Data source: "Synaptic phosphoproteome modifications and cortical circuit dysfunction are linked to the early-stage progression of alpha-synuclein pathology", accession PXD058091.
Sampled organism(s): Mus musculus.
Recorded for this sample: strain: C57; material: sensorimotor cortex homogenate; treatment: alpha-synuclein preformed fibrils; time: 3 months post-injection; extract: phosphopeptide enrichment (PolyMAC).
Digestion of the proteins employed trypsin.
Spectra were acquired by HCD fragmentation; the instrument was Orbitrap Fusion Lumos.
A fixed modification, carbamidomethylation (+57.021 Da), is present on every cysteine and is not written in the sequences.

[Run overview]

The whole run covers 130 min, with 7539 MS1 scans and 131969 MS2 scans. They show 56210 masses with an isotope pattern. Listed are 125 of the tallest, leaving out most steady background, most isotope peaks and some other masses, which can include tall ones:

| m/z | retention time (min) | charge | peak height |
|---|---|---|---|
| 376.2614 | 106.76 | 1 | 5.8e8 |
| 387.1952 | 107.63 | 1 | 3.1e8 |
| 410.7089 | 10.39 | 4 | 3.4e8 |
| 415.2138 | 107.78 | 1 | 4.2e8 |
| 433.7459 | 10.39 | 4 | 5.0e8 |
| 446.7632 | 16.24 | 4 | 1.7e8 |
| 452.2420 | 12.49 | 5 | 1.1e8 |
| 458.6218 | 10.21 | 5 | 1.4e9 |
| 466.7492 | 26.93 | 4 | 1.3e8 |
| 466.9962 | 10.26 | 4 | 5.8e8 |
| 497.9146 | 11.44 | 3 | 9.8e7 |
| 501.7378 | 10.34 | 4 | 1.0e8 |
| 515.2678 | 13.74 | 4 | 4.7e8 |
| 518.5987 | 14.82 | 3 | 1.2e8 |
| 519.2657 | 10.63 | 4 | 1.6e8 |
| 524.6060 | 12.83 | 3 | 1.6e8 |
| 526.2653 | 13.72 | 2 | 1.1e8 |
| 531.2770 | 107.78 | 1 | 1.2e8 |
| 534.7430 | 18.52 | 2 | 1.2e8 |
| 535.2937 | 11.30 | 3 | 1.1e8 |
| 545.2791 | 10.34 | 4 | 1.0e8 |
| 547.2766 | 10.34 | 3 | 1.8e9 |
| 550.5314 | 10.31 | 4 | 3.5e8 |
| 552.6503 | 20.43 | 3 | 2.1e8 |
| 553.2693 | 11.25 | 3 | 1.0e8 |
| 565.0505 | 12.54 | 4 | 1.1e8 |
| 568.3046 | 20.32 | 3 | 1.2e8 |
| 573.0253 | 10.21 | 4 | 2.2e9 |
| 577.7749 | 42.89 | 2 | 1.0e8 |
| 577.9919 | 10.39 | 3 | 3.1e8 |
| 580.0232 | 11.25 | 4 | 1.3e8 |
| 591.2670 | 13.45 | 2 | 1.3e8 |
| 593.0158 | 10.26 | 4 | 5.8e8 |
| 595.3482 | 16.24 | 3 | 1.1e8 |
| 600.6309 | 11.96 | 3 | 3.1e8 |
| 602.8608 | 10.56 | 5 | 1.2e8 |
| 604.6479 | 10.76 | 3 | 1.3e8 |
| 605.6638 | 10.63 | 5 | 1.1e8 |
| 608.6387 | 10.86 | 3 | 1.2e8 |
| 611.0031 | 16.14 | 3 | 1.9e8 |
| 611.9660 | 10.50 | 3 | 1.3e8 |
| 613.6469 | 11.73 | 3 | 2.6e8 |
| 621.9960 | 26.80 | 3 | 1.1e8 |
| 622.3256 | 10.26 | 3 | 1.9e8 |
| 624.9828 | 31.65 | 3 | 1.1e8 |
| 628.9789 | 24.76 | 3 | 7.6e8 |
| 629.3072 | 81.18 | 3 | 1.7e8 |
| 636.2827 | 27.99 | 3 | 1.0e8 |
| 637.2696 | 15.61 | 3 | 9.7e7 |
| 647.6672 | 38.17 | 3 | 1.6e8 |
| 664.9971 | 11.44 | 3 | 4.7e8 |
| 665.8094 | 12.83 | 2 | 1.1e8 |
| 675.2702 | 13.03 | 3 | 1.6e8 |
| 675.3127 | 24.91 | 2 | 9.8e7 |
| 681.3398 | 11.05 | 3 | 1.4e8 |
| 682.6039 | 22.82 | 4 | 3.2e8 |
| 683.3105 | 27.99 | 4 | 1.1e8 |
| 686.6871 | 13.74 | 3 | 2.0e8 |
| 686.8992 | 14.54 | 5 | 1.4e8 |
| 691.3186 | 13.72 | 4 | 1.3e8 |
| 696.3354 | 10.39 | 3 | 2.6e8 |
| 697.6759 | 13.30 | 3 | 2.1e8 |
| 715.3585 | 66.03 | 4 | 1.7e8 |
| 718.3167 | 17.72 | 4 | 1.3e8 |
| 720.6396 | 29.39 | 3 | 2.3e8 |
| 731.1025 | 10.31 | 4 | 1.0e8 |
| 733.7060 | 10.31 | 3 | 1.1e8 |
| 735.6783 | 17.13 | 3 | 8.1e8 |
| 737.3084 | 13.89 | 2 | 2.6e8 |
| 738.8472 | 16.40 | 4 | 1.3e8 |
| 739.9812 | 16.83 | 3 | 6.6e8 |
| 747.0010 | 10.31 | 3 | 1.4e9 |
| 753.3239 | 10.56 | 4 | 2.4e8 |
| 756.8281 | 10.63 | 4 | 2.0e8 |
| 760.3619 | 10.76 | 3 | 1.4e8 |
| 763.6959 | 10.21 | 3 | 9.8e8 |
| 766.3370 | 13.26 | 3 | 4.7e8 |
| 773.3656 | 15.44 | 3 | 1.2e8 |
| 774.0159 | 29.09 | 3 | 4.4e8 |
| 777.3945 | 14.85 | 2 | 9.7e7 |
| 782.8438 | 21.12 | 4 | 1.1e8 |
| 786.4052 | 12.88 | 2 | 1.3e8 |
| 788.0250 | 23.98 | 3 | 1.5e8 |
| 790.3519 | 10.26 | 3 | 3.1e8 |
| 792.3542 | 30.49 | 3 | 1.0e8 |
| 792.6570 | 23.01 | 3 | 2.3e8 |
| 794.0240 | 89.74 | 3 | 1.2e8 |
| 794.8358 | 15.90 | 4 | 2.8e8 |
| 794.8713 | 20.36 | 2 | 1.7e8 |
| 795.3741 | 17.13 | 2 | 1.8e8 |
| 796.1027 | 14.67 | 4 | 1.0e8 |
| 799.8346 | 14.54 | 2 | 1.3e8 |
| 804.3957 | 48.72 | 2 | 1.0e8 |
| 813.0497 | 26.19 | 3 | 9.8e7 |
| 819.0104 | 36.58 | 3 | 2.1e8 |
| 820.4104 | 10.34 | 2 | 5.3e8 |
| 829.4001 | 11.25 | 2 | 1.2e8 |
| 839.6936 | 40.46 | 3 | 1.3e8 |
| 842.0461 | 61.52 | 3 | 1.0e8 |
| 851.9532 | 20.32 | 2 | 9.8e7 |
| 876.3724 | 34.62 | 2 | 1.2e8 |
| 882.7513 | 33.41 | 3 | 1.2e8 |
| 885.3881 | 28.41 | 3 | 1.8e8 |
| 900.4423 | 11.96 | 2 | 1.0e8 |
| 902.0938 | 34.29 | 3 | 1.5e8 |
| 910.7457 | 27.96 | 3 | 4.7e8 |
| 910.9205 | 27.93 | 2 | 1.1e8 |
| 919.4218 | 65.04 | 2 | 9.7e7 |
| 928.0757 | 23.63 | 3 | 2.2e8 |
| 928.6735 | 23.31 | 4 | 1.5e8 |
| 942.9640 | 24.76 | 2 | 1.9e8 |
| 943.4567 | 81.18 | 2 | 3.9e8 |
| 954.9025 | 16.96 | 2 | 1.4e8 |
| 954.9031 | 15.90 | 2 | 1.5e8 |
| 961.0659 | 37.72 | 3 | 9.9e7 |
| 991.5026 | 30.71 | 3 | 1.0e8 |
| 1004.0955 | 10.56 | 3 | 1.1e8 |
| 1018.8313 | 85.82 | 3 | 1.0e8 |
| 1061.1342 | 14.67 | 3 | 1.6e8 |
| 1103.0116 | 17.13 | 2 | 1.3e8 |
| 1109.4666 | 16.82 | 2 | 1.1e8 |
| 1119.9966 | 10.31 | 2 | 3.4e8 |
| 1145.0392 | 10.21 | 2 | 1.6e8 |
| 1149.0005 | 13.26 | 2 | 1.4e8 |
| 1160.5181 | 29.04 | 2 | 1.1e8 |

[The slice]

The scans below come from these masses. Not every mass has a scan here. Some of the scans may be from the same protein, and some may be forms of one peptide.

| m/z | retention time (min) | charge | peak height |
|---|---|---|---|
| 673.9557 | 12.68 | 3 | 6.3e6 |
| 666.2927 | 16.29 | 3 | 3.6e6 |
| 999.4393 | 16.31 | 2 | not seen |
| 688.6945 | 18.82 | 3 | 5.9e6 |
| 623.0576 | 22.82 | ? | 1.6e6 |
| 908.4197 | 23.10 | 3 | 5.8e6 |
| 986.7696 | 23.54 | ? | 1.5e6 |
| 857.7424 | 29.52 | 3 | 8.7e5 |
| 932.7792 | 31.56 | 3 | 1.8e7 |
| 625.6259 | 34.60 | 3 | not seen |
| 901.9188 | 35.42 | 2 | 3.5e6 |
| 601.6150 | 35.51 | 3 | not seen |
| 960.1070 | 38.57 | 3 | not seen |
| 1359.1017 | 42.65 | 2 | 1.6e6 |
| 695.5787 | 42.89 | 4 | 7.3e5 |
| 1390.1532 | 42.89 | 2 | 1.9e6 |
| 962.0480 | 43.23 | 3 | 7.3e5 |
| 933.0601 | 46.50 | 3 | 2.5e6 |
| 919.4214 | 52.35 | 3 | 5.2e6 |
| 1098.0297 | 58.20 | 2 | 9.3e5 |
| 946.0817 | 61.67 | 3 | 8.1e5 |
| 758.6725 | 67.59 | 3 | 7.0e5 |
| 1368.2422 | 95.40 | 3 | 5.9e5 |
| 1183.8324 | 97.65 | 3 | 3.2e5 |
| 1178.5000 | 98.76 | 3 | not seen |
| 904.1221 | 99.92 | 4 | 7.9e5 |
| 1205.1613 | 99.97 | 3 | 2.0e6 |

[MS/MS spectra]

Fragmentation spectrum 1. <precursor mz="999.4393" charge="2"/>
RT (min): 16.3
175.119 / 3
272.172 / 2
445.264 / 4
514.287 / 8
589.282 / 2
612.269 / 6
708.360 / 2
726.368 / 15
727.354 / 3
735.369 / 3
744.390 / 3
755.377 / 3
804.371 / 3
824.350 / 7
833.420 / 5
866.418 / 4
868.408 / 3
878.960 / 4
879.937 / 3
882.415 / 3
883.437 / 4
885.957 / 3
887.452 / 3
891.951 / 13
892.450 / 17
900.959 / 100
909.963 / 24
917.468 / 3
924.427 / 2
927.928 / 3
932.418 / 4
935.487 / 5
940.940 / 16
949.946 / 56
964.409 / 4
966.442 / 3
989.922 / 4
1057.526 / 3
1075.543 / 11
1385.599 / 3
Assignment: YKNSLETVGT[Phospho]PDS[Phospho]GRGR at M+1 (prob. 98%)
From: Isoform 4 of Synaptotagmin-7 (Syt7, Q9R0N7-4) (or a close relative)
Peak identities: 175.119 = y1; 445.264 = y4; 514.287 = y5-H3PO4; 612.269 = y5; 726.368 = y7-H3PO4; 735.369 = b6; 804.371 = y15-H3PO4++; 824.350 = y7; 868.408 = y16-H3PO4++; 917.468 = b8-H2O; 935.487 = b8; 949.946 = precursor-H3PO4++; 964.409 = y9-H3PO4; 989.922 = precursor-H2O++; 1075.543 = b10-H3PO4; 1385.599 = b12

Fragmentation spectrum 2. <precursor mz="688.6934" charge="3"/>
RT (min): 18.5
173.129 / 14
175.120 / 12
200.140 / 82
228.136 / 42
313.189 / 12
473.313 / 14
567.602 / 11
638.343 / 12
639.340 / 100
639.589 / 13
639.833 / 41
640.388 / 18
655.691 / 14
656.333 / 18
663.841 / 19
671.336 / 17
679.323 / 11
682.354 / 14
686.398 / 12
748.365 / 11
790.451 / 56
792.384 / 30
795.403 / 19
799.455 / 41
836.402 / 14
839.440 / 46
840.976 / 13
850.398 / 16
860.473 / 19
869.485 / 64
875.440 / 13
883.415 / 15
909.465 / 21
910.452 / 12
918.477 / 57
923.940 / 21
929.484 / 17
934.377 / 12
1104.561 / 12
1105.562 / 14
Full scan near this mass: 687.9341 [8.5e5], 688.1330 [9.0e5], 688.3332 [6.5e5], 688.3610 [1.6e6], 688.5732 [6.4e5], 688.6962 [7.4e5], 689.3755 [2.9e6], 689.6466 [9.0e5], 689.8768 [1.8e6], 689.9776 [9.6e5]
Assignment: NLGTPTSSTPRPSIT[Phospho]PTKK at M+1 (prob. 30%) or NLGTPTSSTPRPS[Phospho]ITPTKK at M+1 (prob. 25%) or NLGTPTSS[Phospho]TPRPSITPTKK at M+1 (prob. 10%) or NLGTPTSST[Phospho]PRPSITPTKK at M+1 (prob. 10%) or none of these (prob. 25%)
The fragments leave the site open.
From: Phospholipid transfer protein C2CD2L (C2cd2l, Q80X80), if the peptide is right
Peak identities (best match): 200.140 = a2; 228.136 = b2; 473.313 = y4; 639.833 = b13-H2O++; 671.336 = b7; 682.354 = precursor-H2O+++; 790.451 = y15-H3PO4++; 839.440 = y15++; 840.976 = y16-H3PO4++; 869.485 = y17-H3PO4++; 909.465 = y17-H2O++; 918.477 = y17++

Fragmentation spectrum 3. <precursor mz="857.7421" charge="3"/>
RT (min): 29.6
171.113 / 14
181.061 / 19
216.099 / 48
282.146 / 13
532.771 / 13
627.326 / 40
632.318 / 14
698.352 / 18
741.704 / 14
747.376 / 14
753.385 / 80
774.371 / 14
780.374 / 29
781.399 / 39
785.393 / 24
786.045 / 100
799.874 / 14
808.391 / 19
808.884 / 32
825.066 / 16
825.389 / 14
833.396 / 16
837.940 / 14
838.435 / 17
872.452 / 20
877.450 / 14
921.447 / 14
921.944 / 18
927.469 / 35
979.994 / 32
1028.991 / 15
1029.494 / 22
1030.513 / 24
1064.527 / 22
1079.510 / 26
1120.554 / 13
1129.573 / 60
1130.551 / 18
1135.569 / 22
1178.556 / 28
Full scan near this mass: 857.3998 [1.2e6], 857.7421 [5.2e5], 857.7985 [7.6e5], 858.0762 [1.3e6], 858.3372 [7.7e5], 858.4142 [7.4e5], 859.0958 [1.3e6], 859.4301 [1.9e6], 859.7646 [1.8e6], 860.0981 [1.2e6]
Assignment: SQPTTSQS[Phospho]LGQLQAHAASAPGSNPR (prob. 95%)
From: Isoform 4 of Synaptotagmin-7 (Syt7, Q9R0N7-4) (or a close relative)
Peak identities: 171.113 = int(LG); 216.099 = b2; 532.771 = y11++; 627.326 = y6; 632.318 = y13++; 698.352 = y7; 781.399 = y16++; 785.393 = y8; 786.045 = y23+++; 837.940 = y17++; 838.435 = y17++ isotope; 872.452 = y18-H3PO4++; 921.447 = y18++; 921.944 = y18++ isotope; 927.469 = y10; 979.994 = y20-H3PO4++; 1028.991 = y20++; 1029.494 = y20++ isotope; 1030.513 = y21-H3PO4++; 1064.527 = y11; 1079.510 = y21++; 1129.573 = y23-H3PO4++; 1135.569 = y12; 1178.556 = y23++

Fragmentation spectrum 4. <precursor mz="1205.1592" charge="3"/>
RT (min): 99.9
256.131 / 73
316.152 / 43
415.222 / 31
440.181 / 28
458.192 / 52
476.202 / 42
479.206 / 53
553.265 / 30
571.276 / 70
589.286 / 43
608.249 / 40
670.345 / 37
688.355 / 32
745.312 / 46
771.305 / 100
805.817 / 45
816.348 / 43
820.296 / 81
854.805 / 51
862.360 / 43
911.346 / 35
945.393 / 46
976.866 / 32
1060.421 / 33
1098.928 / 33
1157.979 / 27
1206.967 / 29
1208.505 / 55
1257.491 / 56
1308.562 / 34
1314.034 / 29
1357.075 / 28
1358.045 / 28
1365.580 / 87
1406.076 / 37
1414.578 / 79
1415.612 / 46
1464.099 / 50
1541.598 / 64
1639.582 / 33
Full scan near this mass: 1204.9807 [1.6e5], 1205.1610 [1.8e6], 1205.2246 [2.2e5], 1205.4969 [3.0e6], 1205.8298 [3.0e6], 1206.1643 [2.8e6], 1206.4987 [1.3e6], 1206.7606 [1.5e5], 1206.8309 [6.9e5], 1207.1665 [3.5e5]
Assignment: SSVSDLVNSLTSEMLMLS[Phospho]PGS[Phospho]EEDEAHEGCSR (prob. 99%)
From: Isoform 4 of Synaptotagmin-7 (Syt7, Q9R0N7-4) (or a close relative)
Peak identities: 256.131 = b3-H2O; 316.152 = int(SDL); 415.222 = int(VSDL); 458.192 = b5-H2O; 476.202 = b5; 479.206 = y4; 571.276 = b6-H2O; 589.286 = b6; 608.249 = y5; 670.345 = b7-H2O; 688.355 = b7; 745.312 = y6; 771.305 = y14-H3PO4++; 816.348 = y7; 820.296 = y14++; 854.805 = y15-H3PO4++; 911.346 = y16-H3PO4++; 945.393 = y8; 976.866 = y17-H3PO4++; 1060.421 = y9; 1098.928 = y19-H3PO4++; 1206.967 = y21-H3PO4++; 1257.491 = y22-H3PO4++; 1314.034 = y23-H3PO4++; 1414.578 = y25-H3PO4++; 1464.099 = y26-H3PO4++; 1541.598 = y14-H3PO4; 1639.582 = y14

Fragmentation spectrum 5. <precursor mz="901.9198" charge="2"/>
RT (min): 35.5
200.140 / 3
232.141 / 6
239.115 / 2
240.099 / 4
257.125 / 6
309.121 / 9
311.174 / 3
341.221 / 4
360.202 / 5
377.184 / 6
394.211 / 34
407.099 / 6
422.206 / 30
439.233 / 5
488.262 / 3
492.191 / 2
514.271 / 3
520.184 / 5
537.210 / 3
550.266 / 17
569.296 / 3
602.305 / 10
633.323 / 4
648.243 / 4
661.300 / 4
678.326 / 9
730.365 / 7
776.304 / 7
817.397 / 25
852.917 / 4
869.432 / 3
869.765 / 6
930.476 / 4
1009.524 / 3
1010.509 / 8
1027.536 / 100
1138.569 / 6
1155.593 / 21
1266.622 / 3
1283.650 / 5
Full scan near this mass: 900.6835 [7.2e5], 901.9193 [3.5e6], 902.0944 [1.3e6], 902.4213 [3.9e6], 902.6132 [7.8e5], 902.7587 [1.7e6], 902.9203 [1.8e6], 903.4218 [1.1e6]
Assignment: [Gln->pyro-Glu]-QQS[Phospho]LQQPLSQNQQGR (prob. 99%)
From: Isoform 4 of Synaptotagmin-7 (Syt7, Q9R0N7-4) (or a close relative)
Peak identities: 232.141 = y2; 240.099 = b2; 257.125 = int(QQ); 309.121 = b3-H3PO4; 360.202 = y3; 407.099 = b3; 422.206 = b4-H3PO4; 488.262 = y4; 492.191 = a4; 514.271 = y9++; 520.184 = b4; 537.210 = int(QS[Phospho]LQ); 550.266 = b5-H3PO4; 569.296 = y10-H2O++; 602.305 = y5; 633.323 = y11-H2O++; 648.243 = b5; 678.326 = b6-H3PO4; 730.365 = y6; 776.304 = b6; 817.397 = y7; 930.476 = y8; 1009.524 = y9-H2O; 1010.509 = y9-NH3; 1027.536 = y9; 1138.569 = y10-NH3; 1155.593 = y10; 1266.622 = y11-NH3; 1283.650 = y11

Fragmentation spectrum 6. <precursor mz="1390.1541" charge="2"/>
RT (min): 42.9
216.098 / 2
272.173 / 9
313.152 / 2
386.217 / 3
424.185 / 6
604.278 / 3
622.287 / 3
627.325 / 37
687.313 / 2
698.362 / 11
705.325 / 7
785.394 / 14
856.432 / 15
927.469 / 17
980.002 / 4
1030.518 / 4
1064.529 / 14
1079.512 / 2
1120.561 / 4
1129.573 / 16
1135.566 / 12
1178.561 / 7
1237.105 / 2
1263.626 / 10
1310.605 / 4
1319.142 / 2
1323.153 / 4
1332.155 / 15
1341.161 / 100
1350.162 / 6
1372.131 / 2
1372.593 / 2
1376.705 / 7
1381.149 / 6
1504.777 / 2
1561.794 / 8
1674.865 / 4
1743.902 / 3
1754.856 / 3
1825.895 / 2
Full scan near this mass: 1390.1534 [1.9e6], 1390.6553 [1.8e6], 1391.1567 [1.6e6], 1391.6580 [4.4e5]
Against scan 3, the neutral mass is about 208.09 Da heavier. Recurring here: scan 3's y6, y7, y8, y10, y11, y12, y21++ and y23++. Shifted by that mass: scan 3's b2 to 424.185 (b4 here).
Assignment: [Gln->pyro-Glu]-QPSQPTTSQS[Phospho]LGQLQAHAASAPGSNPR (prob. 60%) or [Gln->pyro-Glu]-QPSQPTTS[Phospho]QSLGQLQAHAASAPGSNPR (prob. 30%) or [Gln->pyro-Glu]-QPSQPTT[Phospho]SQSLGQLQAHAASAPGSNPR (prob. 5%)
The fragments leave the site open.
From: Isoform 4 of Synaptotagmin-7 (Syt7, Q9R0N7-4) (or a close relative)
Peak identities (best match): 216.098 = int(SQ); 272.173 = y2; 313.152 = int(PSQ); 386.217 = y3; 424.185 = b4; 604.278 = b6-H2O; 622.287 = b6; 627.325 = y6; 698.362 = y7; 705.325 = b7-H2O; 785.394 = y8; 856.432 = y9; 927.469 = y10; 980.002 = y20-H3PO4++; 1030.518 = y21-H3PO4++; 1064.529 = y11; 1079.512 = y21++; 1129.573 = y23-H3PO4++; 1135.566 = y12; 1178.561 = y23++; 1263.626 = y13; 1341.161 = precursor-H3PO4++; 1376.705 = y14; 1381.149 = precursor-H2O++; 1504.777 = y15; 1561.794 = y16; 1674.865 = y17; 1743.902 = y18-H3PO4; 1754.856 = b17-H3PO4; 1825.895 = b18-H3PO4

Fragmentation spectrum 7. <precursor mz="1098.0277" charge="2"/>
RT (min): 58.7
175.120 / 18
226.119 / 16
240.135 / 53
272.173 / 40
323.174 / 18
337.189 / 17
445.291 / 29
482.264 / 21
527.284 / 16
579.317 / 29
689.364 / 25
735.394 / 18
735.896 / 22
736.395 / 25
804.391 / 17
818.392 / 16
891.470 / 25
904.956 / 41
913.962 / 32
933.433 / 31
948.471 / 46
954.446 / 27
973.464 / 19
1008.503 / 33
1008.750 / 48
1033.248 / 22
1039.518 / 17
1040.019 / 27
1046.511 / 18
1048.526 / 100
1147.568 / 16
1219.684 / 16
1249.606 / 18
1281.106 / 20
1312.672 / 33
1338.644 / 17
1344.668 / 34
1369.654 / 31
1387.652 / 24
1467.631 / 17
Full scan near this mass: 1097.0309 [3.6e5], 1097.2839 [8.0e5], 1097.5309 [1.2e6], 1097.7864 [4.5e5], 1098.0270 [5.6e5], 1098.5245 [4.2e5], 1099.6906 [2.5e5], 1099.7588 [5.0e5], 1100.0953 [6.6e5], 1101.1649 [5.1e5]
Assignment: SLSPAATVTAELHYEQGS[Phospho]PR at M+1 (prob. 50%) or none of these (prob. 50%)
From: Phospholipid transfer protein C2CD2L (C2cd2l, Q80X80), if the peptide is right
Peak identities: 175.120 = y1; 240.135 = int(PAA); 272.173 = y2; 527.284 = b6; 818.392 = y7-H3PO4; 904.956 = y17-H3PO4++; 948.471 = y18-H3PO4++; 1048.526 = precursor-H3PO4++; 1369.654 = y12-H3PO4; 1467.631 = y12

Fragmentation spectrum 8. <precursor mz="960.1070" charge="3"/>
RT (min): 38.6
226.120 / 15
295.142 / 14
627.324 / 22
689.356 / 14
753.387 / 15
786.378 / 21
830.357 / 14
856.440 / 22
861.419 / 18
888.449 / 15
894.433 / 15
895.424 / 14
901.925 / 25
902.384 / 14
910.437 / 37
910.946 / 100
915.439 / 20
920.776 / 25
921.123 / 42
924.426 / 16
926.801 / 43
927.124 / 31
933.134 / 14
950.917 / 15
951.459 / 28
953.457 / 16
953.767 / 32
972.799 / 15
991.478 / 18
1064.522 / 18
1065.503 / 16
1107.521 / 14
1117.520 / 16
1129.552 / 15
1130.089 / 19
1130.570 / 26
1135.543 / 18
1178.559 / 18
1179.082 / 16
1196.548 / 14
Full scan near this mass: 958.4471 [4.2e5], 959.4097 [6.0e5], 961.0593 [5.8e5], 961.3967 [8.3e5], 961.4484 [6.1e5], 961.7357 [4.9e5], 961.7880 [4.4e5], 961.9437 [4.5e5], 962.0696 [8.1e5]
Assignment: QPS[Phospho]QPTTSQS[Phospho]LGQLQAHAASAPGSNPR at M+2 (prob. 25%) or QPS[Phospho]QPTTS[Phospho]QSLGQLQAHAASAPGSNPR at M+2 (prob. 20%) or QPS[Phospho]QPTT[Phospho]SQSLGQLQAHAASAPGSNPR at M+2 (prob. 10%) or QPS[Phospho]QPT[Phospho]TSQSLGQLQAHAASAPGSNPR at M+2 (prob. 10%) or none of these (prob. 35%)
The fragments leave the site open.
From: Isoform 4 of Synaptotagmin-7 (Syt7, Q9R0N7-4) (or a close relative), if the peptide is right
Peak identities (best match): 226.120 = b2; 295.142 = b3-H3PO4; 627.324 = y6; 856.440 = y9; 910.437 = y10-NH3; 953.767 = precursor-NH3+++; 1064.522 = y11; 1129.552 = y23-H3PO4++; 1135.543 = y12; 1178.559 = y23++

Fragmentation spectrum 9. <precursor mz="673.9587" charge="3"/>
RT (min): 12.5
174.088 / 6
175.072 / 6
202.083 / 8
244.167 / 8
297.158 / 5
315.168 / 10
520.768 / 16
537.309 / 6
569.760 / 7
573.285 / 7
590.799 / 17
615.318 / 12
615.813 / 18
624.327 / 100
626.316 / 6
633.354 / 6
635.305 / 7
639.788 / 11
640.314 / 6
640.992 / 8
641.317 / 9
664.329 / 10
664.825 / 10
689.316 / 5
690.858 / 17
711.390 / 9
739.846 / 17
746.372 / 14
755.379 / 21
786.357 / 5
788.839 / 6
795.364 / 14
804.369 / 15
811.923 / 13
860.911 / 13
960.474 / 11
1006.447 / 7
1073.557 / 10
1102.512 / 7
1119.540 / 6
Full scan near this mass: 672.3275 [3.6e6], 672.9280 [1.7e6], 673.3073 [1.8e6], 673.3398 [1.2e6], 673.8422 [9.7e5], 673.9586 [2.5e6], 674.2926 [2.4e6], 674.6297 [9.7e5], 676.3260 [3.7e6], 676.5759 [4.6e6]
Assignment: NSLETVGT[Phospho]PDS[Phospho]GRGRGEK (prob. 90%)
From: Isoform 4 of Synaptotagmin-7 (Syt7, Q9R0N7-4) (or a close relative)
Peak identities: 174.088 = a2; 202.083 = b2; 297.158 = b3-H2O; 315.168 = b3; 520.768 = y10-H3PO4++; 569.760 = y10++; 626.316 = b6-H2O; 639.788 = y12-H3PO4++; 689.316 = y13-H3PO4++; 739.846 = y14-H3PO4++; 788.839 = y14++; 795.364 = b15-H3PO4++; 804.369 = y15-H3PO4++; 860.911 = y16-H3PO4++

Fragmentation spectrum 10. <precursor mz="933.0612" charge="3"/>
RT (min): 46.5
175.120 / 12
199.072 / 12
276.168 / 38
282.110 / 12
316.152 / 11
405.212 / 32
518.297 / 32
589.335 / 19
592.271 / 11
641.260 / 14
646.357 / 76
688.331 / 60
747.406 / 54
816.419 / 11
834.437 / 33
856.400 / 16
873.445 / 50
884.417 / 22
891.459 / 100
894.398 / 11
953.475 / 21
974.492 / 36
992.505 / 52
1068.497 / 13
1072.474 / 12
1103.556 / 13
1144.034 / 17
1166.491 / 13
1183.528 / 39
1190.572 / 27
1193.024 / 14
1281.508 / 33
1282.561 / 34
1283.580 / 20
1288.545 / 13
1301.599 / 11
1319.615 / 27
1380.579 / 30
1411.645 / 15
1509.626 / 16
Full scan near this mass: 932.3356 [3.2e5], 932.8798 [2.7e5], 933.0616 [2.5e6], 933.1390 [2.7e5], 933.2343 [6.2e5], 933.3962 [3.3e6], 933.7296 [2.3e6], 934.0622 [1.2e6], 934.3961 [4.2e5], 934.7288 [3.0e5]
Assignment: SDISERPS[Phospho]VDDVESET[Phospho]GSTGALETR (prob. 65%) or SDISERPS[Phospho]VDDVESETGS[Phospho]TGALETR (prob. 20%)
The fragments leave the site open.
From: Phospholipid transfer protein C2CD2L (C2cd2l, Q80X80)
Peak identities (best match): 175.120 = y1; 276.168 = y2; 316.152 = b3; 405.212 = y3; 518.297 = y4; 589.335 = y5; 592.271 = b11-H3PO4++; 641.260 = b11++; 646.357 = y6; 688.331 = b6; 747.406 = y7; 834.437 = y8; 873.445 = y9-H2O; 891.459 = y9; 953.475 = b9-H3PO4; 974.492 = y10-H3PO4; 1068.497 = b10-H3PO4; 1072.474 = y10; 1166.491 = b10; 1183.528 = b11-H3PO4; 1190.572 = y12-H3PO4; 1281.508 = b11; 1288.545 = y12; 1319.615 = y13-H3PO4; 1380.579 = b12; 1411.645 = b13-H3PO4; 1509.626 = b13

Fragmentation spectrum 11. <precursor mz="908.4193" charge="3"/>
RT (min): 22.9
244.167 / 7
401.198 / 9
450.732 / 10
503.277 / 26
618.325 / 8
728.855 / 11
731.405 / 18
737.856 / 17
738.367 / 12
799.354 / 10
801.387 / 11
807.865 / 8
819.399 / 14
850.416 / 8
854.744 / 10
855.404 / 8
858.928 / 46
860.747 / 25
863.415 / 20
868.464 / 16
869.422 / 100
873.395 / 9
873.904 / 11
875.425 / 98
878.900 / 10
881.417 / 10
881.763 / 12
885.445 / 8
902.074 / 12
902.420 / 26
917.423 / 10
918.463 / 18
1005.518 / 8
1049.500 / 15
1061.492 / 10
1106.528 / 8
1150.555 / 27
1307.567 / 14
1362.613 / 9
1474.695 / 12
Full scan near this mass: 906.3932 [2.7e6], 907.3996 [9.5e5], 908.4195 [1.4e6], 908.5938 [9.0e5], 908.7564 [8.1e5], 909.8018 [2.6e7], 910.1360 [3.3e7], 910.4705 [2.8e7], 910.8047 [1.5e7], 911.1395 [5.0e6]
Assignment: not identified

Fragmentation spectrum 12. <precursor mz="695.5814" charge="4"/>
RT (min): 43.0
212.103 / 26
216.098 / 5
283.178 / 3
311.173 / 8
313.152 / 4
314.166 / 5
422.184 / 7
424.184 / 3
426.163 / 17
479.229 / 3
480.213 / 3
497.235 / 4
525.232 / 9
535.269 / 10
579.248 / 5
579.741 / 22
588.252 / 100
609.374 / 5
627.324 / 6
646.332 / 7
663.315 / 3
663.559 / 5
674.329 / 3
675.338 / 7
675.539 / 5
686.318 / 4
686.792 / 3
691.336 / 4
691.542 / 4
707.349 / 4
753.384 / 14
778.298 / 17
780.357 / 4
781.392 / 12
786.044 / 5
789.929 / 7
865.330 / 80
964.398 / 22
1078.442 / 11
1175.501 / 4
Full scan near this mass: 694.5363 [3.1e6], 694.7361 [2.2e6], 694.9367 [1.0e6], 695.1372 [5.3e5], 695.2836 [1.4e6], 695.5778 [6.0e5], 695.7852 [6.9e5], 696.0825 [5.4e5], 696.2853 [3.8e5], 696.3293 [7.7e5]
Assignment: [Gln->pyro-Glu]-QPSQPTTSQS[Phospho]LGQLQAHAASAPGSNPR (prob. 20%) or [Gln->pyro-Glu]-QPSQPTTS[Phospho]QSLGQLQAHAASAPGSNPR (prob. 15%) or [Gln->pyro-Glu]-QPSQPTTSQSLGQLQAHAAS[Phospho]APGSNPR (prob. 10%) or [Gln->pyro-Glu]-QPSQPT[Phospho]TSQSLGQLQAHAASAPGSNPR (prob. 5%) or none of these (prob. 50%)
The fragments leave the site open.
From: Isoform 4 of Synaptotagmin-7 (Syt7, Q9R0N7-4) (or a close relative), if the peptide is right
Peak identities (best match): 314.166 = y6++; 424.184 = b4; 627.324 = y6; 781.392 = y16++; 786.044 = y23+++

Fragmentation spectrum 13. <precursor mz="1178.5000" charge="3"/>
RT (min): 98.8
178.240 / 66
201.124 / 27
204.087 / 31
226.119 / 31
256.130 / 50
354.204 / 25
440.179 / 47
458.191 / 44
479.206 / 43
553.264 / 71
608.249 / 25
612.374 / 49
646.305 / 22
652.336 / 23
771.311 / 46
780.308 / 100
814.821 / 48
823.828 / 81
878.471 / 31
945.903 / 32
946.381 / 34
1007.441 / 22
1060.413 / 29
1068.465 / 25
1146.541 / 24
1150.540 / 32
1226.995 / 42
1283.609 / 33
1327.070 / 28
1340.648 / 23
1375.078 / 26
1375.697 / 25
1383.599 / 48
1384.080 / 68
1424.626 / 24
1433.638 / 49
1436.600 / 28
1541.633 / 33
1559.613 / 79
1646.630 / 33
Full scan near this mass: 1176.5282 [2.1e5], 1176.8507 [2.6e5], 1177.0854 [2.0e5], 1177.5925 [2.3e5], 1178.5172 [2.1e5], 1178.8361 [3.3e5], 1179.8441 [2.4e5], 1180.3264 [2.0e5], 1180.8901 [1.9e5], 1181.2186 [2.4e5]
Assignment: S[Phospho]SVSDLVNSLTSEMLMLSPGSEEDEAHEGCSR (prob. 40%) or SSVS[Phospho]DLVNSLTSEMLMLSPGSEEDEAHEGCSR (prob. 20%) or SS[Phospho]VSDLVNSLTSEMLMLSPGSEEDEAHEGCSR (prob. 20%) or none of these (prob. 20%)
The fragments leave the site open.
From: Isoform 4 of Synaptotagmin-7 (Syt7, Q9R0N7-4) (or a close relative), if the peptide is right
Peak identities (best match): 201.124 = int(SL); 256.130 = b3-H3PO4; 458.191 = b5-H3PO4; 479.206 = y4; 608.249 = y5; 771.311 = y14-H2O++; 780.308 = y14++; 814.821 = y15-H2O++; 823.828 = y15++; 945.903 = y17++; 1060.413 = y9; 1375.078 = y25-NH3++; 1383.599 = y25++; 1424.626 = y26-NH3++; 1559.613 = y14; 1646.630 = y15

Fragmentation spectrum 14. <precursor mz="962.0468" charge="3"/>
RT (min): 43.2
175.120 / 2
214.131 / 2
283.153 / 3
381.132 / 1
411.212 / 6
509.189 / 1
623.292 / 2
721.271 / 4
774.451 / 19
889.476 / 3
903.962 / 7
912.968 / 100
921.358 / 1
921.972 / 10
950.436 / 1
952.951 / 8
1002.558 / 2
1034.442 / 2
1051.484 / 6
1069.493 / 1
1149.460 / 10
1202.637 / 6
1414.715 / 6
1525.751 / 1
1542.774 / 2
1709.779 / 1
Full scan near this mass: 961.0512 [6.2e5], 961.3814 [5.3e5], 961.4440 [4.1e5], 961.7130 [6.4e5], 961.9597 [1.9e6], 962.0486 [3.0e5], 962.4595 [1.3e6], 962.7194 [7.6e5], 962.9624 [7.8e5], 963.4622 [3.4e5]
Assignment: unknown

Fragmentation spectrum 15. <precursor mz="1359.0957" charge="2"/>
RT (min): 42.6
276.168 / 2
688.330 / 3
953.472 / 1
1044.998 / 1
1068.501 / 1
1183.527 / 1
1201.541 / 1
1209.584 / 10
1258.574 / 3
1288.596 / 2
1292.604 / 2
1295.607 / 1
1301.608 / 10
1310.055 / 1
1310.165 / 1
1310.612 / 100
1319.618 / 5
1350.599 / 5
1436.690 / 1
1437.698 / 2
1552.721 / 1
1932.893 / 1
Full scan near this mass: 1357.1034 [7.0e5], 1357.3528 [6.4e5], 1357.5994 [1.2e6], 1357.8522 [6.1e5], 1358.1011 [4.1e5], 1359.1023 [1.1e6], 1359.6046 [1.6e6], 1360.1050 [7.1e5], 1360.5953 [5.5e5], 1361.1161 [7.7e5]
Assignment: SDISERPS[Phospho]VDDVESETGSTGALETR (prob. 75%) or SDIS[Phospho]ERPSVDDVESETGSTGALETR (prob. 5%) or none of these (prob. 20%)
The fragments leave the site open.
From: Phospholipid transfer protein C2CD2L (C2cd2l, Q80X80)
Peak identities (best match): 276.168 = y2; 688.330 = b6; 953.472 = b9-H3PO4; 1068.501 = b10-H3PO4; 1183.527 = b11-H3PO4; 1201.541 = y22++; 1319.618 = y13-H2O; 1350.599 = precursor-NH3++; 1436.690 = y14; 1437.698 = y14 isotope

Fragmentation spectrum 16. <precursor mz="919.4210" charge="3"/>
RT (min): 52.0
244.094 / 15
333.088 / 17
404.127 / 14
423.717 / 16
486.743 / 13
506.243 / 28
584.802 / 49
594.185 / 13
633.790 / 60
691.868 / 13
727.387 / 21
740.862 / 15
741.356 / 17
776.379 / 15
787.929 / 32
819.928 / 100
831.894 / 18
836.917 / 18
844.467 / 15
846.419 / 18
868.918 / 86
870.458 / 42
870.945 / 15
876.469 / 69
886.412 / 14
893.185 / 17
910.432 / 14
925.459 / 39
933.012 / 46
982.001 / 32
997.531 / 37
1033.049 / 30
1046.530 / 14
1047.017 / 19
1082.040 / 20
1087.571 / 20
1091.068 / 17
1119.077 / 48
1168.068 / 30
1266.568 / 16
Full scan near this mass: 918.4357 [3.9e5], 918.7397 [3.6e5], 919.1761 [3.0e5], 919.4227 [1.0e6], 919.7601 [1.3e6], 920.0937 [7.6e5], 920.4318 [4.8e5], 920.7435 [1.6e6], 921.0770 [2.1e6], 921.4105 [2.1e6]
Assignment: SSSCGDAELLGQATLPVGS[Phospho]PSRPM[Oxidation]SR (prob. 90%)
From: Phospholipid transfer protein C2CD2L (C2cd2l, Q80X80)
Peak identities: 244.094 = b3-H2O; 333.088 = int(CGD); 404.127 = b4-H2O; 423.717 = y7++; 486.743 = y9-H3PO4++; 506.243 = y4; 584.802 = y11-H3PO4++; 594.185 = b6; 633.790 = y11++; 691.868 = y13-H3PO4++; 727.387 = y14-H3PO4++; 740.862 = y13++; 776.379 = y14++; 819.928 = y16-H3PO4++; 831.894 = y15-NH3++; 836.917 = y16-CH4SO++; 846.419 = y7; 868.918 = y16++; 876.469 = y17-H3PO4++; 925.459 = y17++; 933.012 = y18-H3PO4++; 982.001 = y18++; 997.531 = y19-H3PO4++; 1033.049 = y20-H3PO4++; 1046.530 = y19++; 1082.040 = y20++; 1119.077 = y22-H3PO4++; 1168.068 = y22++; 1266.568 = y11

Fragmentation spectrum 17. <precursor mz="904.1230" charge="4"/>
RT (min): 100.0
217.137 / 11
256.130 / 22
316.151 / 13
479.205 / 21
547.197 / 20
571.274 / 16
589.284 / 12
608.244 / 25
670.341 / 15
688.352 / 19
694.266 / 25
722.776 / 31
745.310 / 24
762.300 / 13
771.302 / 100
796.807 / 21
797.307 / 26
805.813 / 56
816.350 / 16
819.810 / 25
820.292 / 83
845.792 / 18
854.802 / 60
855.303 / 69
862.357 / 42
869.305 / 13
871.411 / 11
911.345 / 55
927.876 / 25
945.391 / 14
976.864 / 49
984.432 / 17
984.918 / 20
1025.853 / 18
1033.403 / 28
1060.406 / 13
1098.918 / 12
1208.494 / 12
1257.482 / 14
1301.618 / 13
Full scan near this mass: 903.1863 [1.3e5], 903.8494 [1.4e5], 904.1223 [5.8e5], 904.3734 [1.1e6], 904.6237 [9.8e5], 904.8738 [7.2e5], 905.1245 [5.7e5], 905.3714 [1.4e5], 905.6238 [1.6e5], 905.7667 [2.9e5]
The same neutral mass as scan 4, at another charge and at about the same time. Recurring here: that scan's b7, y4, y5, y6, y7, y8, y9 and y14++.
Assignment: SSVSDLVNSLTSEMLMLS[Phospho]PGS[Phospho]EEDEAHEGCSR (prob. 99%)
From: Isoform 4 of Synaptotagmin-7 (Syt7, Q9R0N7-4) (or a close relative)
Peak identities: 256.130 = b3-H2O; 316.151 = int(SDL); 479.205 = y4; 547.197 = y14+++; 571.274 = b6-H2O; 589.284 = b6; 608.244 = y5; 670.341 = b7-H2O; 688.352 = b7; 694.266 = y12-H3PO4++; 722.776 = y13-H3PO4++; 745.310 = y6; 771.302 = y14-H3PO4++; 816.350 = y7; 820.292 = y14++; 854.802 = y15-H3PO4++; 855.303 = y15-H3PO4++ isotope; 871.411 = b9-H2O; 911.345 = y16-H3PO4++; 945.391 = y8; 976.864 = y17-H3PO4++; 1025.853 = y17++; 1033.403 = y18-H3PO4++; 1060.406 = y9; 1098.918 = y19-H3PO4++; 1257.482 = y22-H3PO4++; 1301.618 = b13-H2O

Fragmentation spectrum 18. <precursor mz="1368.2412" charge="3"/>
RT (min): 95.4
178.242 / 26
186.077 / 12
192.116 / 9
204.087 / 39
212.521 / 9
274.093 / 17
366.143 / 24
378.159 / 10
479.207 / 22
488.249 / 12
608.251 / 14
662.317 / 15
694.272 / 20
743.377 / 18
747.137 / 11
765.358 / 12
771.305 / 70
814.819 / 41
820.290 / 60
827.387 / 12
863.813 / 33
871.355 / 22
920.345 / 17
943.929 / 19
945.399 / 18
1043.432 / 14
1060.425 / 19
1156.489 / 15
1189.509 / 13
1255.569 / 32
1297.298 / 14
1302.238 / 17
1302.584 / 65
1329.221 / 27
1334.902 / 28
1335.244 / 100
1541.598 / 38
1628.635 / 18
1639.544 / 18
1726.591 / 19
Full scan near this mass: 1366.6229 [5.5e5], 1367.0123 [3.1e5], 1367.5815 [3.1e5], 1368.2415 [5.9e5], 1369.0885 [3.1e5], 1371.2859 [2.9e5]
Assignment: TETRSSVS[Phospho]DLVNSLTSEMLMLSPGS[Phospho]EEDEAHEGCSR at M+2 (prob. 60%) or TETRS[Phospho]SVSDLVNSLTSEMLMLSPGS[Phospho]EEDEAHEGCSR at M+2 (prob. 15%) or TETRSS[Phospho]VSDLVNSLTSEMLMLSPGS[Phospho]EEDEAHEGCSR at M+2 (prob. 10%) or none of these (prob. 15%)
The fragments leave the site open.
From: Isoform 4 of Synaptotagmin-7 (Syt7, Q9R0N7-4) (or a close relative)
Peak identities (best match): 479.207 = y4; 488.249 = b4; 608.251 = y5; 662.317 = b6; 694.272 = y12-H3PO4++; 743.377 = b7-H2O; 771.305 = y14-H3PO4++; 814.819 = y15-H3PO4++; 820.290 = y14++; 827.387 = b15-NH3++; 863.813 = y15++; 871.355 = y16-H3PO4++; 920.345 = y16++; 943.929 = b17++; 945.399 = y8; 1043.432 = b9; 1060.425 = y9; 1156.489 = b10; 1255.569 = b11; 1334.902 = precursor-H3PO4+++; 1335.244 = precursor-H3PO4+++ isotope; 1541.598 = y14-H3PO4; 1628.635 = y15-H3PO4; 1639.544 = y14; 1726.591 = y15

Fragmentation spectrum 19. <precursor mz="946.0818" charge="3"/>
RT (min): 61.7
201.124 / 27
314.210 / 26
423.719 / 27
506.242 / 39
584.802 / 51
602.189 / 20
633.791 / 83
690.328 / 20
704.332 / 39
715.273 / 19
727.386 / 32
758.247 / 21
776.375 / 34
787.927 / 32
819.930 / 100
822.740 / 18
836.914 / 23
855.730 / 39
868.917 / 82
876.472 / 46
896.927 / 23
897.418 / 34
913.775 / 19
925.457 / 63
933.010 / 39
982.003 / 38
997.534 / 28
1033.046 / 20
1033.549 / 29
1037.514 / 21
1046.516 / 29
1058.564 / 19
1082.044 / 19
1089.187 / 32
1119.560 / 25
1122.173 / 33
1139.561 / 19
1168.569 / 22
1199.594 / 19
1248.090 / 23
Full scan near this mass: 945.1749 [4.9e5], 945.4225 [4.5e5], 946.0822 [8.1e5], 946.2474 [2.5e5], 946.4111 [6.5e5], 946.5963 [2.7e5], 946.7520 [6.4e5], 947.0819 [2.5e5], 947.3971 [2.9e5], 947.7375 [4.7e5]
Assignment: SSS[Phospho]CGDAELLGQATLPVGS[Phospho]PSRPM[Oxidation]SR (prob. 30%) or S[Phospho]SSCGDAELLGQATLPVGS[Phospho]PSRPM[Oxidation]SR (prob. 25%) or SS[Phospho]SCGDAELLGQATLPVGS[Phospho]PSRPM[Oxidation]SR (prob. 25%) or none of these (prob. 20%)
The fragments leave the site open.
From: Phospholipid transfer protein C2CD2L (C2cd2l, Q80X80)
Peak identities (best match): 423.719 = y7++; 506.242 = y4; 584.802 = y11-H3PO4++; 633.791 = y11++; 690.328 = y12++; 727.386 = y14-H3PO4++; 776.375 = y14++; 819.930 = y16-H3PO4++; 836.914 = y16-CH4SO++; 868.917 = y16++; 876.472 = y17-H3PO4++; 925.457 = y17++; 933.010 = y18-H3PO4++; 982.003 = y18++; 997.534 = y19-H3PO4++; 1033.046 = y20-H3PO4++; 1033.549 = y20-H3PO4++ isotope; 1037.514 = y19-H2O++; 1046.516 = y19++; 1082.044 = y20++; 1139.561 = y21++; 1248.090 = y23++

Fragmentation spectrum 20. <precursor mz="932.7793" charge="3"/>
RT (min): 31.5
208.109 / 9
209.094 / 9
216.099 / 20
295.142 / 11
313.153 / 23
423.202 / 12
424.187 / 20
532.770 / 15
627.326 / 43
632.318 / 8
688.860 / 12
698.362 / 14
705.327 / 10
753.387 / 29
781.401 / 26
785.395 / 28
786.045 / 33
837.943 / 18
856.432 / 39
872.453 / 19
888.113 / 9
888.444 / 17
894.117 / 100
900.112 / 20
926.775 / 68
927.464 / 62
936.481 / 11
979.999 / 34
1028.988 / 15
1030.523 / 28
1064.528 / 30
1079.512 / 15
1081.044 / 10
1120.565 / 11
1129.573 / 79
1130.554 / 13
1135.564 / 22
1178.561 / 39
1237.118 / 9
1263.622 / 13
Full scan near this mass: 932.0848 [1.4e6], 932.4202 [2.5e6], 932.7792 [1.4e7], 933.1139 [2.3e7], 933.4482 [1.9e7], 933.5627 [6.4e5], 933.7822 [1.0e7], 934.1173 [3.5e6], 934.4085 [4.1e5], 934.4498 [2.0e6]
Compared with scan 3, this peptide measures about 225.11 Da heavier. The peaks in common include that scan's y11++, y12, y13++, y16++, y17++, y20++, y21++ and y23++.
Assignment: QPSQPTTSQS[Phospho]LGQLQAHAASAPGSNPR (prob. 95%)
From: Isoform 4 of Synaptotagmin-7 (Syt7, Q9R0N7-4) (or a close relative)
Peak identities: 208.109 = b2-H2O; 209.094 = b2-NH3; 216.099 = int(SQ); 295.142 = b3-H2O; 313.153 = b3; 423.202 = b4-H2O; 424.187 = b4-NH3; 532.770 = y11++; 627.326 = y6; 632.318 = y13++; 688.860 = y14++; 698.362 = y7; 781.401 = y16++; 785.395 = y8; 837.943 = y17++; 856.432 = y9; 872.453 = y18-H3PO4++; 900.112 = precursor-H3PO4+++; 926.775 = precursor-H2O+++; 927.464 = y10; 936.481 = y19-H3PO4++; 979.999 = y20-H3PO4++; 1028.988 = y20++; 1030.523 = y21-H3PO4++; 1064.528 = y11; 1079.512 = y21++; 1081.044 = y22-H3PO4++; 1129.573 = y23-H3PO4++; 1135.564 = y12; 1178.561 = y23++; 1237.118 = y25-H3PO4++; 1263.622 = y13

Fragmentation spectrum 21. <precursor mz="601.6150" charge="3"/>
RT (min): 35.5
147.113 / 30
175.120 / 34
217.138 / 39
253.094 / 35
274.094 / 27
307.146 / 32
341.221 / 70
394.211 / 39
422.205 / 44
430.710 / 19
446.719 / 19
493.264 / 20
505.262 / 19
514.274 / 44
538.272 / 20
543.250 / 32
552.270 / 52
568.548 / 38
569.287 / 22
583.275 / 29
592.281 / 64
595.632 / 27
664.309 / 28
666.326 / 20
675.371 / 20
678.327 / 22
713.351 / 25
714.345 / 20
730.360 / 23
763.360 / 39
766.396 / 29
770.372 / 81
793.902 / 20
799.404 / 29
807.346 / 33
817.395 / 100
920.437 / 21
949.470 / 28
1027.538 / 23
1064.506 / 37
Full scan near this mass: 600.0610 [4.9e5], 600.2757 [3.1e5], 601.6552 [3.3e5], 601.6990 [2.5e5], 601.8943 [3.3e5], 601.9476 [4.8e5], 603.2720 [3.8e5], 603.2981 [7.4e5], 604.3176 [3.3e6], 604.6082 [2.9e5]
The same neutral mass as scan 5, at another charge and at about the same time. Recurring here: that scan's y6, y7, y9 and y9++.
Assignment: [Gln->pyro-Glu]-QQS[Phospho]LQQPLSQNQQGR (prob. 90%)
From: Isoform 4 of Synaptotagmin-7 (Syt7, Q9R0N7-4) (or a close relative)
Peak identities: 175.120 = y1; 422.205 = b4-H3PO4; 505.262 = y9-H2O++; 514.274 = y9++; 569.287 = y10-H2O++; 678.327 = b6-H3PO4; 730.360 = y6; 817.395 = y7; 1027.538 = y9

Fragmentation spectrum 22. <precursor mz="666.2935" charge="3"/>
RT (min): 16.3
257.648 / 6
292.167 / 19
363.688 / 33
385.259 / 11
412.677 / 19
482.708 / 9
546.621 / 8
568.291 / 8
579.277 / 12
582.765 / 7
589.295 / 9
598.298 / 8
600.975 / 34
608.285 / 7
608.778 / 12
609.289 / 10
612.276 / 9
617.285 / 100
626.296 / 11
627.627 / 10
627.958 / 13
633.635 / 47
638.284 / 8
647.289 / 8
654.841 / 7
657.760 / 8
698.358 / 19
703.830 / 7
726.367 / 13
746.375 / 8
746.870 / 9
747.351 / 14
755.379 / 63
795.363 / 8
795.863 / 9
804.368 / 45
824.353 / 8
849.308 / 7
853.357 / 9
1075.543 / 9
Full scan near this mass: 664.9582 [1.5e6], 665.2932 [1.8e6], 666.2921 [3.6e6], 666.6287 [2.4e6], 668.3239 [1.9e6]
Assignment: YKNSLETVGT[Phospho]PDS[Phospho]GRGR (prob. 95%)
From: Isoform 4 of Synaptotagmin-7 (Syt7, Q9R0N7-4) (or a close relative)
Peak identities: 257.648 = y5-H3PO4++; 292.167 = b2; 363.688 = y7-H3PO4++; 412.677 = y7++; 482.708 = y9-H3PO4++; 582.765 = y11-H3PO4++; 589.295 = b5-NH3; 633.635 = precursor-H3PO4+++; 647.289 = y12-H3PO4++; 703.830 = y13-H3PO4++; 726.367 = y7-H3PO4; 747.351 = y14-H3PO4++; 804.368 = y15-H3PO4++; 824.353 = y7; 853.357 = y15++; 1075.543 = b10-H3PO4

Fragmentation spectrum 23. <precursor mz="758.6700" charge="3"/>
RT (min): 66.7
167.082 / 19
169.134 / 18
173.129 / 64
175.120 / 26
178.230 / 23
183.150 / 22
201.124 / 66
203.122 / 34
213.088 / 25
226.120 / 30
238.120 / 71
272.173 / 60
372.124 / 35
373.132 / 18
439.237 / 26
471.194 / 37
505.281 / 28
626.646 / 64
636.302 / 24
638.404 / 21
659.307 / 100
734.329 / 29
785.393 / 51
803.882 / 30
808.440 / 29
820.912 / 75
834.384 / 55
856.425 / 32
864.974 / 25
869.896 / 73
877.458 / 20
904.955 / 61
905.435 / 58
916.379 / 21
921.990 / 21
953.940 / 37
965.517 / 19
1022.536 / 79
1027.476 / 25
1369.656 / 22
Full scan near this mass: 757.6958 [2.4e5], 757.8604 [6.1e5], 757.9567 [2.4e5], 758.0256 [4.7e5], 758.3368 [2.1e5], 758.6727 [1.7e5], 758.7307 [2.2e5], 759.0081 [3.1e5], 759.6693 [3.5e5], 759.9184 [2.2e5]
Assignment: SLS[Phospho]PAATVTAELHYEQGS[Phospho]PR (prob. 80%) or SLS[Phospho]PAATVT[Phospho]AELHYEQGSPR (prob. 5%) or none of these (prob. 15%)
The fragments leave the site open.
From: Phospholipid transfer protein C2CD2L (C2cd2l, Q80X80)
Peak identities (best match): 173.129 = a2; 175.120 = y1; 201.124 = b2; 272.173 = y2; 785.393 = y14-H3PO4++; 820.912 = y15-H3PO4++; 834.384 = y14++; 856.425 = y16-H3PO4++; 869.896 = y15++; 904.955 = y17-H3PO4++; 953.940 = y17++; 1369.656 = y12-H3PO4

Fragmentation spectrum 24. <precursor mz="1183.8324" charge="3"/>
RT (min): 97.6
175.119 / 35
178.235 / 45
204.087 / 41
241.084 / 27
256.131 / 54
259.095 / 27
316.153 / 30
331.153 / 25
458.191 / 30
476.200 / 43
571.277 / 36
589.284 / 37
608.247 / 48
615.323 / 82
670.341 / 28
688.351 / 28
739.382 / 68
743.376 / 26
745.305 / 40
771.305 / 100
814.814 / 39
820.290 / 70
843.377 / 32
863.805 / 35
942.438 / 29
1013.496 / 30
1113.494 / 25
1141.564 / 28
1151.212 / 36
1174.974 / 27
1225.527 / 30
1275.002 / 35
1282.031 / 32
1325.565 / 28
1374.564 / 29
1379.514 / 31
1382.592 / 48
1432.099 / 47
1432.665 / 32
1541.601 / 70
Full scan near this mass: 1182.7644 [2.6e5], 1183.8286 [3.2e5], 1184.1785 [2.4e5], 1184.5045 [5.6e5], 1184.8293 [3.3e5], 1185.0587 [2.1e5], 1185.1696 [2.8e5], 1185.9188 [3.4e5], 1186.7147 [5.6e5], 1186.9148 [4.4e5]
Relative to scan 4, the neutral mass is about 63.98 Da lighter. Shared peaks include that scan's b5, b6, b7, y5, y6 and y14++.
Assignment: SSVSDLVNSLTSEMLM[Oxidation]LSPGS[Phospho]EEDEAHEGCSR (prob. 55%) or SSVSDLVNSLTSEM[Oxidation]LMLSPGS[Phospho]EEDEAHEGCSR (prob. 35%)
The fragments leave the site open.
From: Isoform 4 of Synaptotagmin-7 (Syt7, Q9R0N7-4) (or a close relative)
Peak identities (best match): 175.119 = y1; 241.084 = int(EE-H2O); 256.131 = b3-H2O; 259.095 = int(EE); 316.153 = int(SDL); 458.191 = b5-H2O; 476.200 = b5; 571.277 = b6-H2O; 589.284 = b6; 608.247 = y5; 670.341 = b7-H2O; 688.351 = b7; 745.305 = y6; 771.305 = y14-H3PO4++; 814.814 = y15-H3PO4++; 820.290 = y14++; 863.805 = y15++; 1174.974 = y21-H3PO4++; 1325.565 = y24-H3PO4++; 1382.592 = y25-H3PO4++; 1432.665 = b14-H2O; 1541.601 = y14-H3PO4

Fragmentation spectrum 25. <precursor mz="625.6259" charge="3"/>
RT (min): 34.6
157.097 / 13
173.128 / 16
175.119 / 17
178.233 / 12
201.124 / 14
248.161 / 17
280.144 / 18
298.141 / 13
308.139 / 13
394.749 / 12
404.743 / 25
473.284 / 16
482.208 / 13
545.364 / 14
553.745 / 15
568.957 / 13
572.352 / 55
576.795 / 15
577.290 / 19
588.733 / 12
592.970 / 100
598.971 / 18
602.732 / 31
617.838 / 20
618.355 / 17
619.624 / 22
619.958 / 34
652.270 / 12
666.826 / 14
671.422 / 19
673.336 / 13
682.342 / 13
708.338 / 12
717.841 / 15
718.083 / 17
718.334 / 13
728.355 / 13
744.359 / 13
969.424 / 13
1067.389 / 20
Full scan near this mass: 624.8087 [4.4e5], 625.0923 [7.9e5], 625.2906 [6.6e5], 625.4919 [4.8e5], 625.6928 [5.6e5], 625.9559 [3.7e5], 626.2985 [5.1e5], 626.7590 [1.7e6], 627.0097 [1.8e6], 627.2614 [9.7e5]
Assignment: S[Phospho]RSNPGSWDHVVGQIR (prob. 35%) or SRSNPGS[Phospho]WDHVVGQIR (prob. 30%) or SRS[Phospho]NPGSWDHVVGQIR (prob. 20%)
The fragments leave the site open.
From: Isoform 4 of Synaptotagmin-7 (Syt7, Q9R0N7-4) (or a close relative)
Peak identities (best match): 157.097 = int(VG); 175.119 = y1; 404.743 = y7++; 473.284 = y4; 553.745 = b10-H3PO4++; 572.352 = y5; 592.970 = precursor-H3PO4+++; 602.732 = b10++; 619.624 = precursor-H2O+++; 619.958 = precursor-NH3+++; 652.270 = b11++; 671.422 = y6; 969.424 = b9-H3PO4; 1067.389 = b9

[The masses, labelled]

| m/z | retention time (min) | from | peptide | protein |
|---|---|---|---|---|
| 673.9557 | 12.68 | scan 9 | NSLETVGT[Phospho]PDS[Phospho]GRGRGEK | Syt7 (or a close relative) |
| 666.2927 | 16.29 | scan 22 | YKNSLETVGT[Phospho]PDS[Phospho]GRGR | Syt7 (or a close relative) |
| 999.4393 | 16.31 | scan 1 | YKNSLETVGT[Phospho]PDS[Phospho]GRGR at M+1 | Syt7 (or a close relative) |
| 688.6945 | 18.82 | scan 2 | NLGTPTSSTPRPSIT[Phospho]PTKK at M+1 (only a guess) | C2cd2l, if the peptide is right |
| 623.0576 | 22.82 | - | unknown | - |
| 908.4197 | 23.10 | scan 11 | unknown | - |
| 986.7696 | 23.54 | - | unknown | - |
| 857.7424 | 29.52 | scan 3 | SQPTTSQS[Phospho]LGQLQAHAASAPGSNPR | Syt7 (or a close relative) |
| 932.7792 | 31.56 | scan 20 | QPSQPTTSQS[Phospho]LGQLQAHAASAPGSNPR | Syt7 (or a close relative) |
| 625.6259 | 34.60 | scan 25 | S[Phospho]RSNPGSWDHVVGQIR (site uncertain) | Syt7 (or a close relative) |
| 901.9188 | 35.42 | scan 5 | [Gln->pyro-Glu]-QQS[Phospho]LQQPLSQNQQGR | Syt7 (or a close relative) |
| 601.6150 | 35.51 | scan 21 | [Gln->pyro-Glu]-QQS[Phospho]LQQPLSQNQQGR | Syt7 (or a close relative) |
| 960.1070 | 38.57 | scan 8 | QPS[Phospho]QPTTSQS[Phospho]LGQLQAHAASAPGSNPR at M+2 (only a guess) | Syt7 (or a close relative), if the peptide is right |
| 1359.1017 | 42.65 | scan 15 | SDISERPS[Phospho]VDDVESETGSTGALETR (site uncertain) | C2cd2l |
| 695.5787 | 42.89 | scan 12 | [Gln->pyro-Glu]-QPSQPTTSQS[Phospho]LGQLQAHAASAPGSNPR (only a guess) | Syt7 (or a close relative), if the peptide is right |
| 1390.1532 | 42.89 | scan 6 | [Gln->pyro-Glu]-QPSQPTTSQS[Phospho]LGQLQAHAASAPGSNPR (site uncertain) | Syt7 (or a close relative) |
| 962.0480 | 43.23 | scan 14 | unknown | - |
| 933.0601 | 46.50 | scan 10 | SDISERPS[Phospho]VDDVESET[Phospho]GSTGALETR (site uncertain) | C2cd2l |
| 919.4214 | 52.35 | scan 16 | SSSCGDAELLGQATLPVGS[Phospho]PSRPM[Oxidation]SR | C2cd2l |
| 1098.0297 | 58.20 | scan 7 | SLSPAATVTAELHYEQGS[Phospho]PR at M+1 (uncertain) | C2cd2l, if the peptide is right |
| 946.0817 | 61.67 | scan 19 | SSS[Phospho]CGDAELLGQATLPVGS[Phospho]PSRPM[Oxidation]SR (site uncertain) | C2cd2l |
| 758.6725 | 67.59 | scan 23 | SLS[Phospho]PAATVTAELHYEQGS[Phospho]PR (site uncertain) | C2cd2l |
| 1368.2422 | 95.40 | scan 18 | TETRSSVS[Phospho]DLVNSLTSEMLMLSPGS[Phospho]EEDEAHEGCSR at M+2 (site uncertain) | Syt7 (or a close relative) |
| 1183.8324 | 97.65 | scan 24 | SSVSDLVNSLTSEMLM[Oxidation]LSPGS[Phospho]EEDEAHEGCSR (site uncertain) | Syt7 (or a close relative) |
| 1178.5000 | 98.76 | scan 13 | S[Phospho]SVSDLVNSLTSEMLMLSPGSEEDEAHEGCSR (only a guess) | Syt7 (or a close relative), if the peptide is right |
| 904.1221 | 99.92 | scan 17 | SSVSDLVNSLTSEMLMLS[Phospho]PGS[Phospho]EEDEAHEGCSR | Syt7 (or a close relative) |
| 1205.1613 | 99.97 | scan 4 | SSVSDLVNSLTSEMLMLS[Phospho]PGS[Phospho]EEDEAHEGCSR | Syt7 (or a close relative) |

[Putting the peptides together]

- Scans 1, 3, 4, 5, 6, 9, 17, 18, 20, 21, 22, 24 and 25: 8 peptides of Isoform 4 of Synaptotagmin-7 (Syt7, Q9R0N7-4). These scans cover residues 49-68, 105-146, 170-185 and 262-297 of its 567 residues. Each could also come from a close relative. Scans 8, 12 and 13 may belong here too.
- Scans 10, 15, 16, 19 and 23: 3 peptides of Phospholipid transfer protein C2CD2L (C2cd2l, Q80X80). These scans cover residues 356-381, 394-413 and 606-630 of its 706 residues. Scans 2 and 7 may belong here too.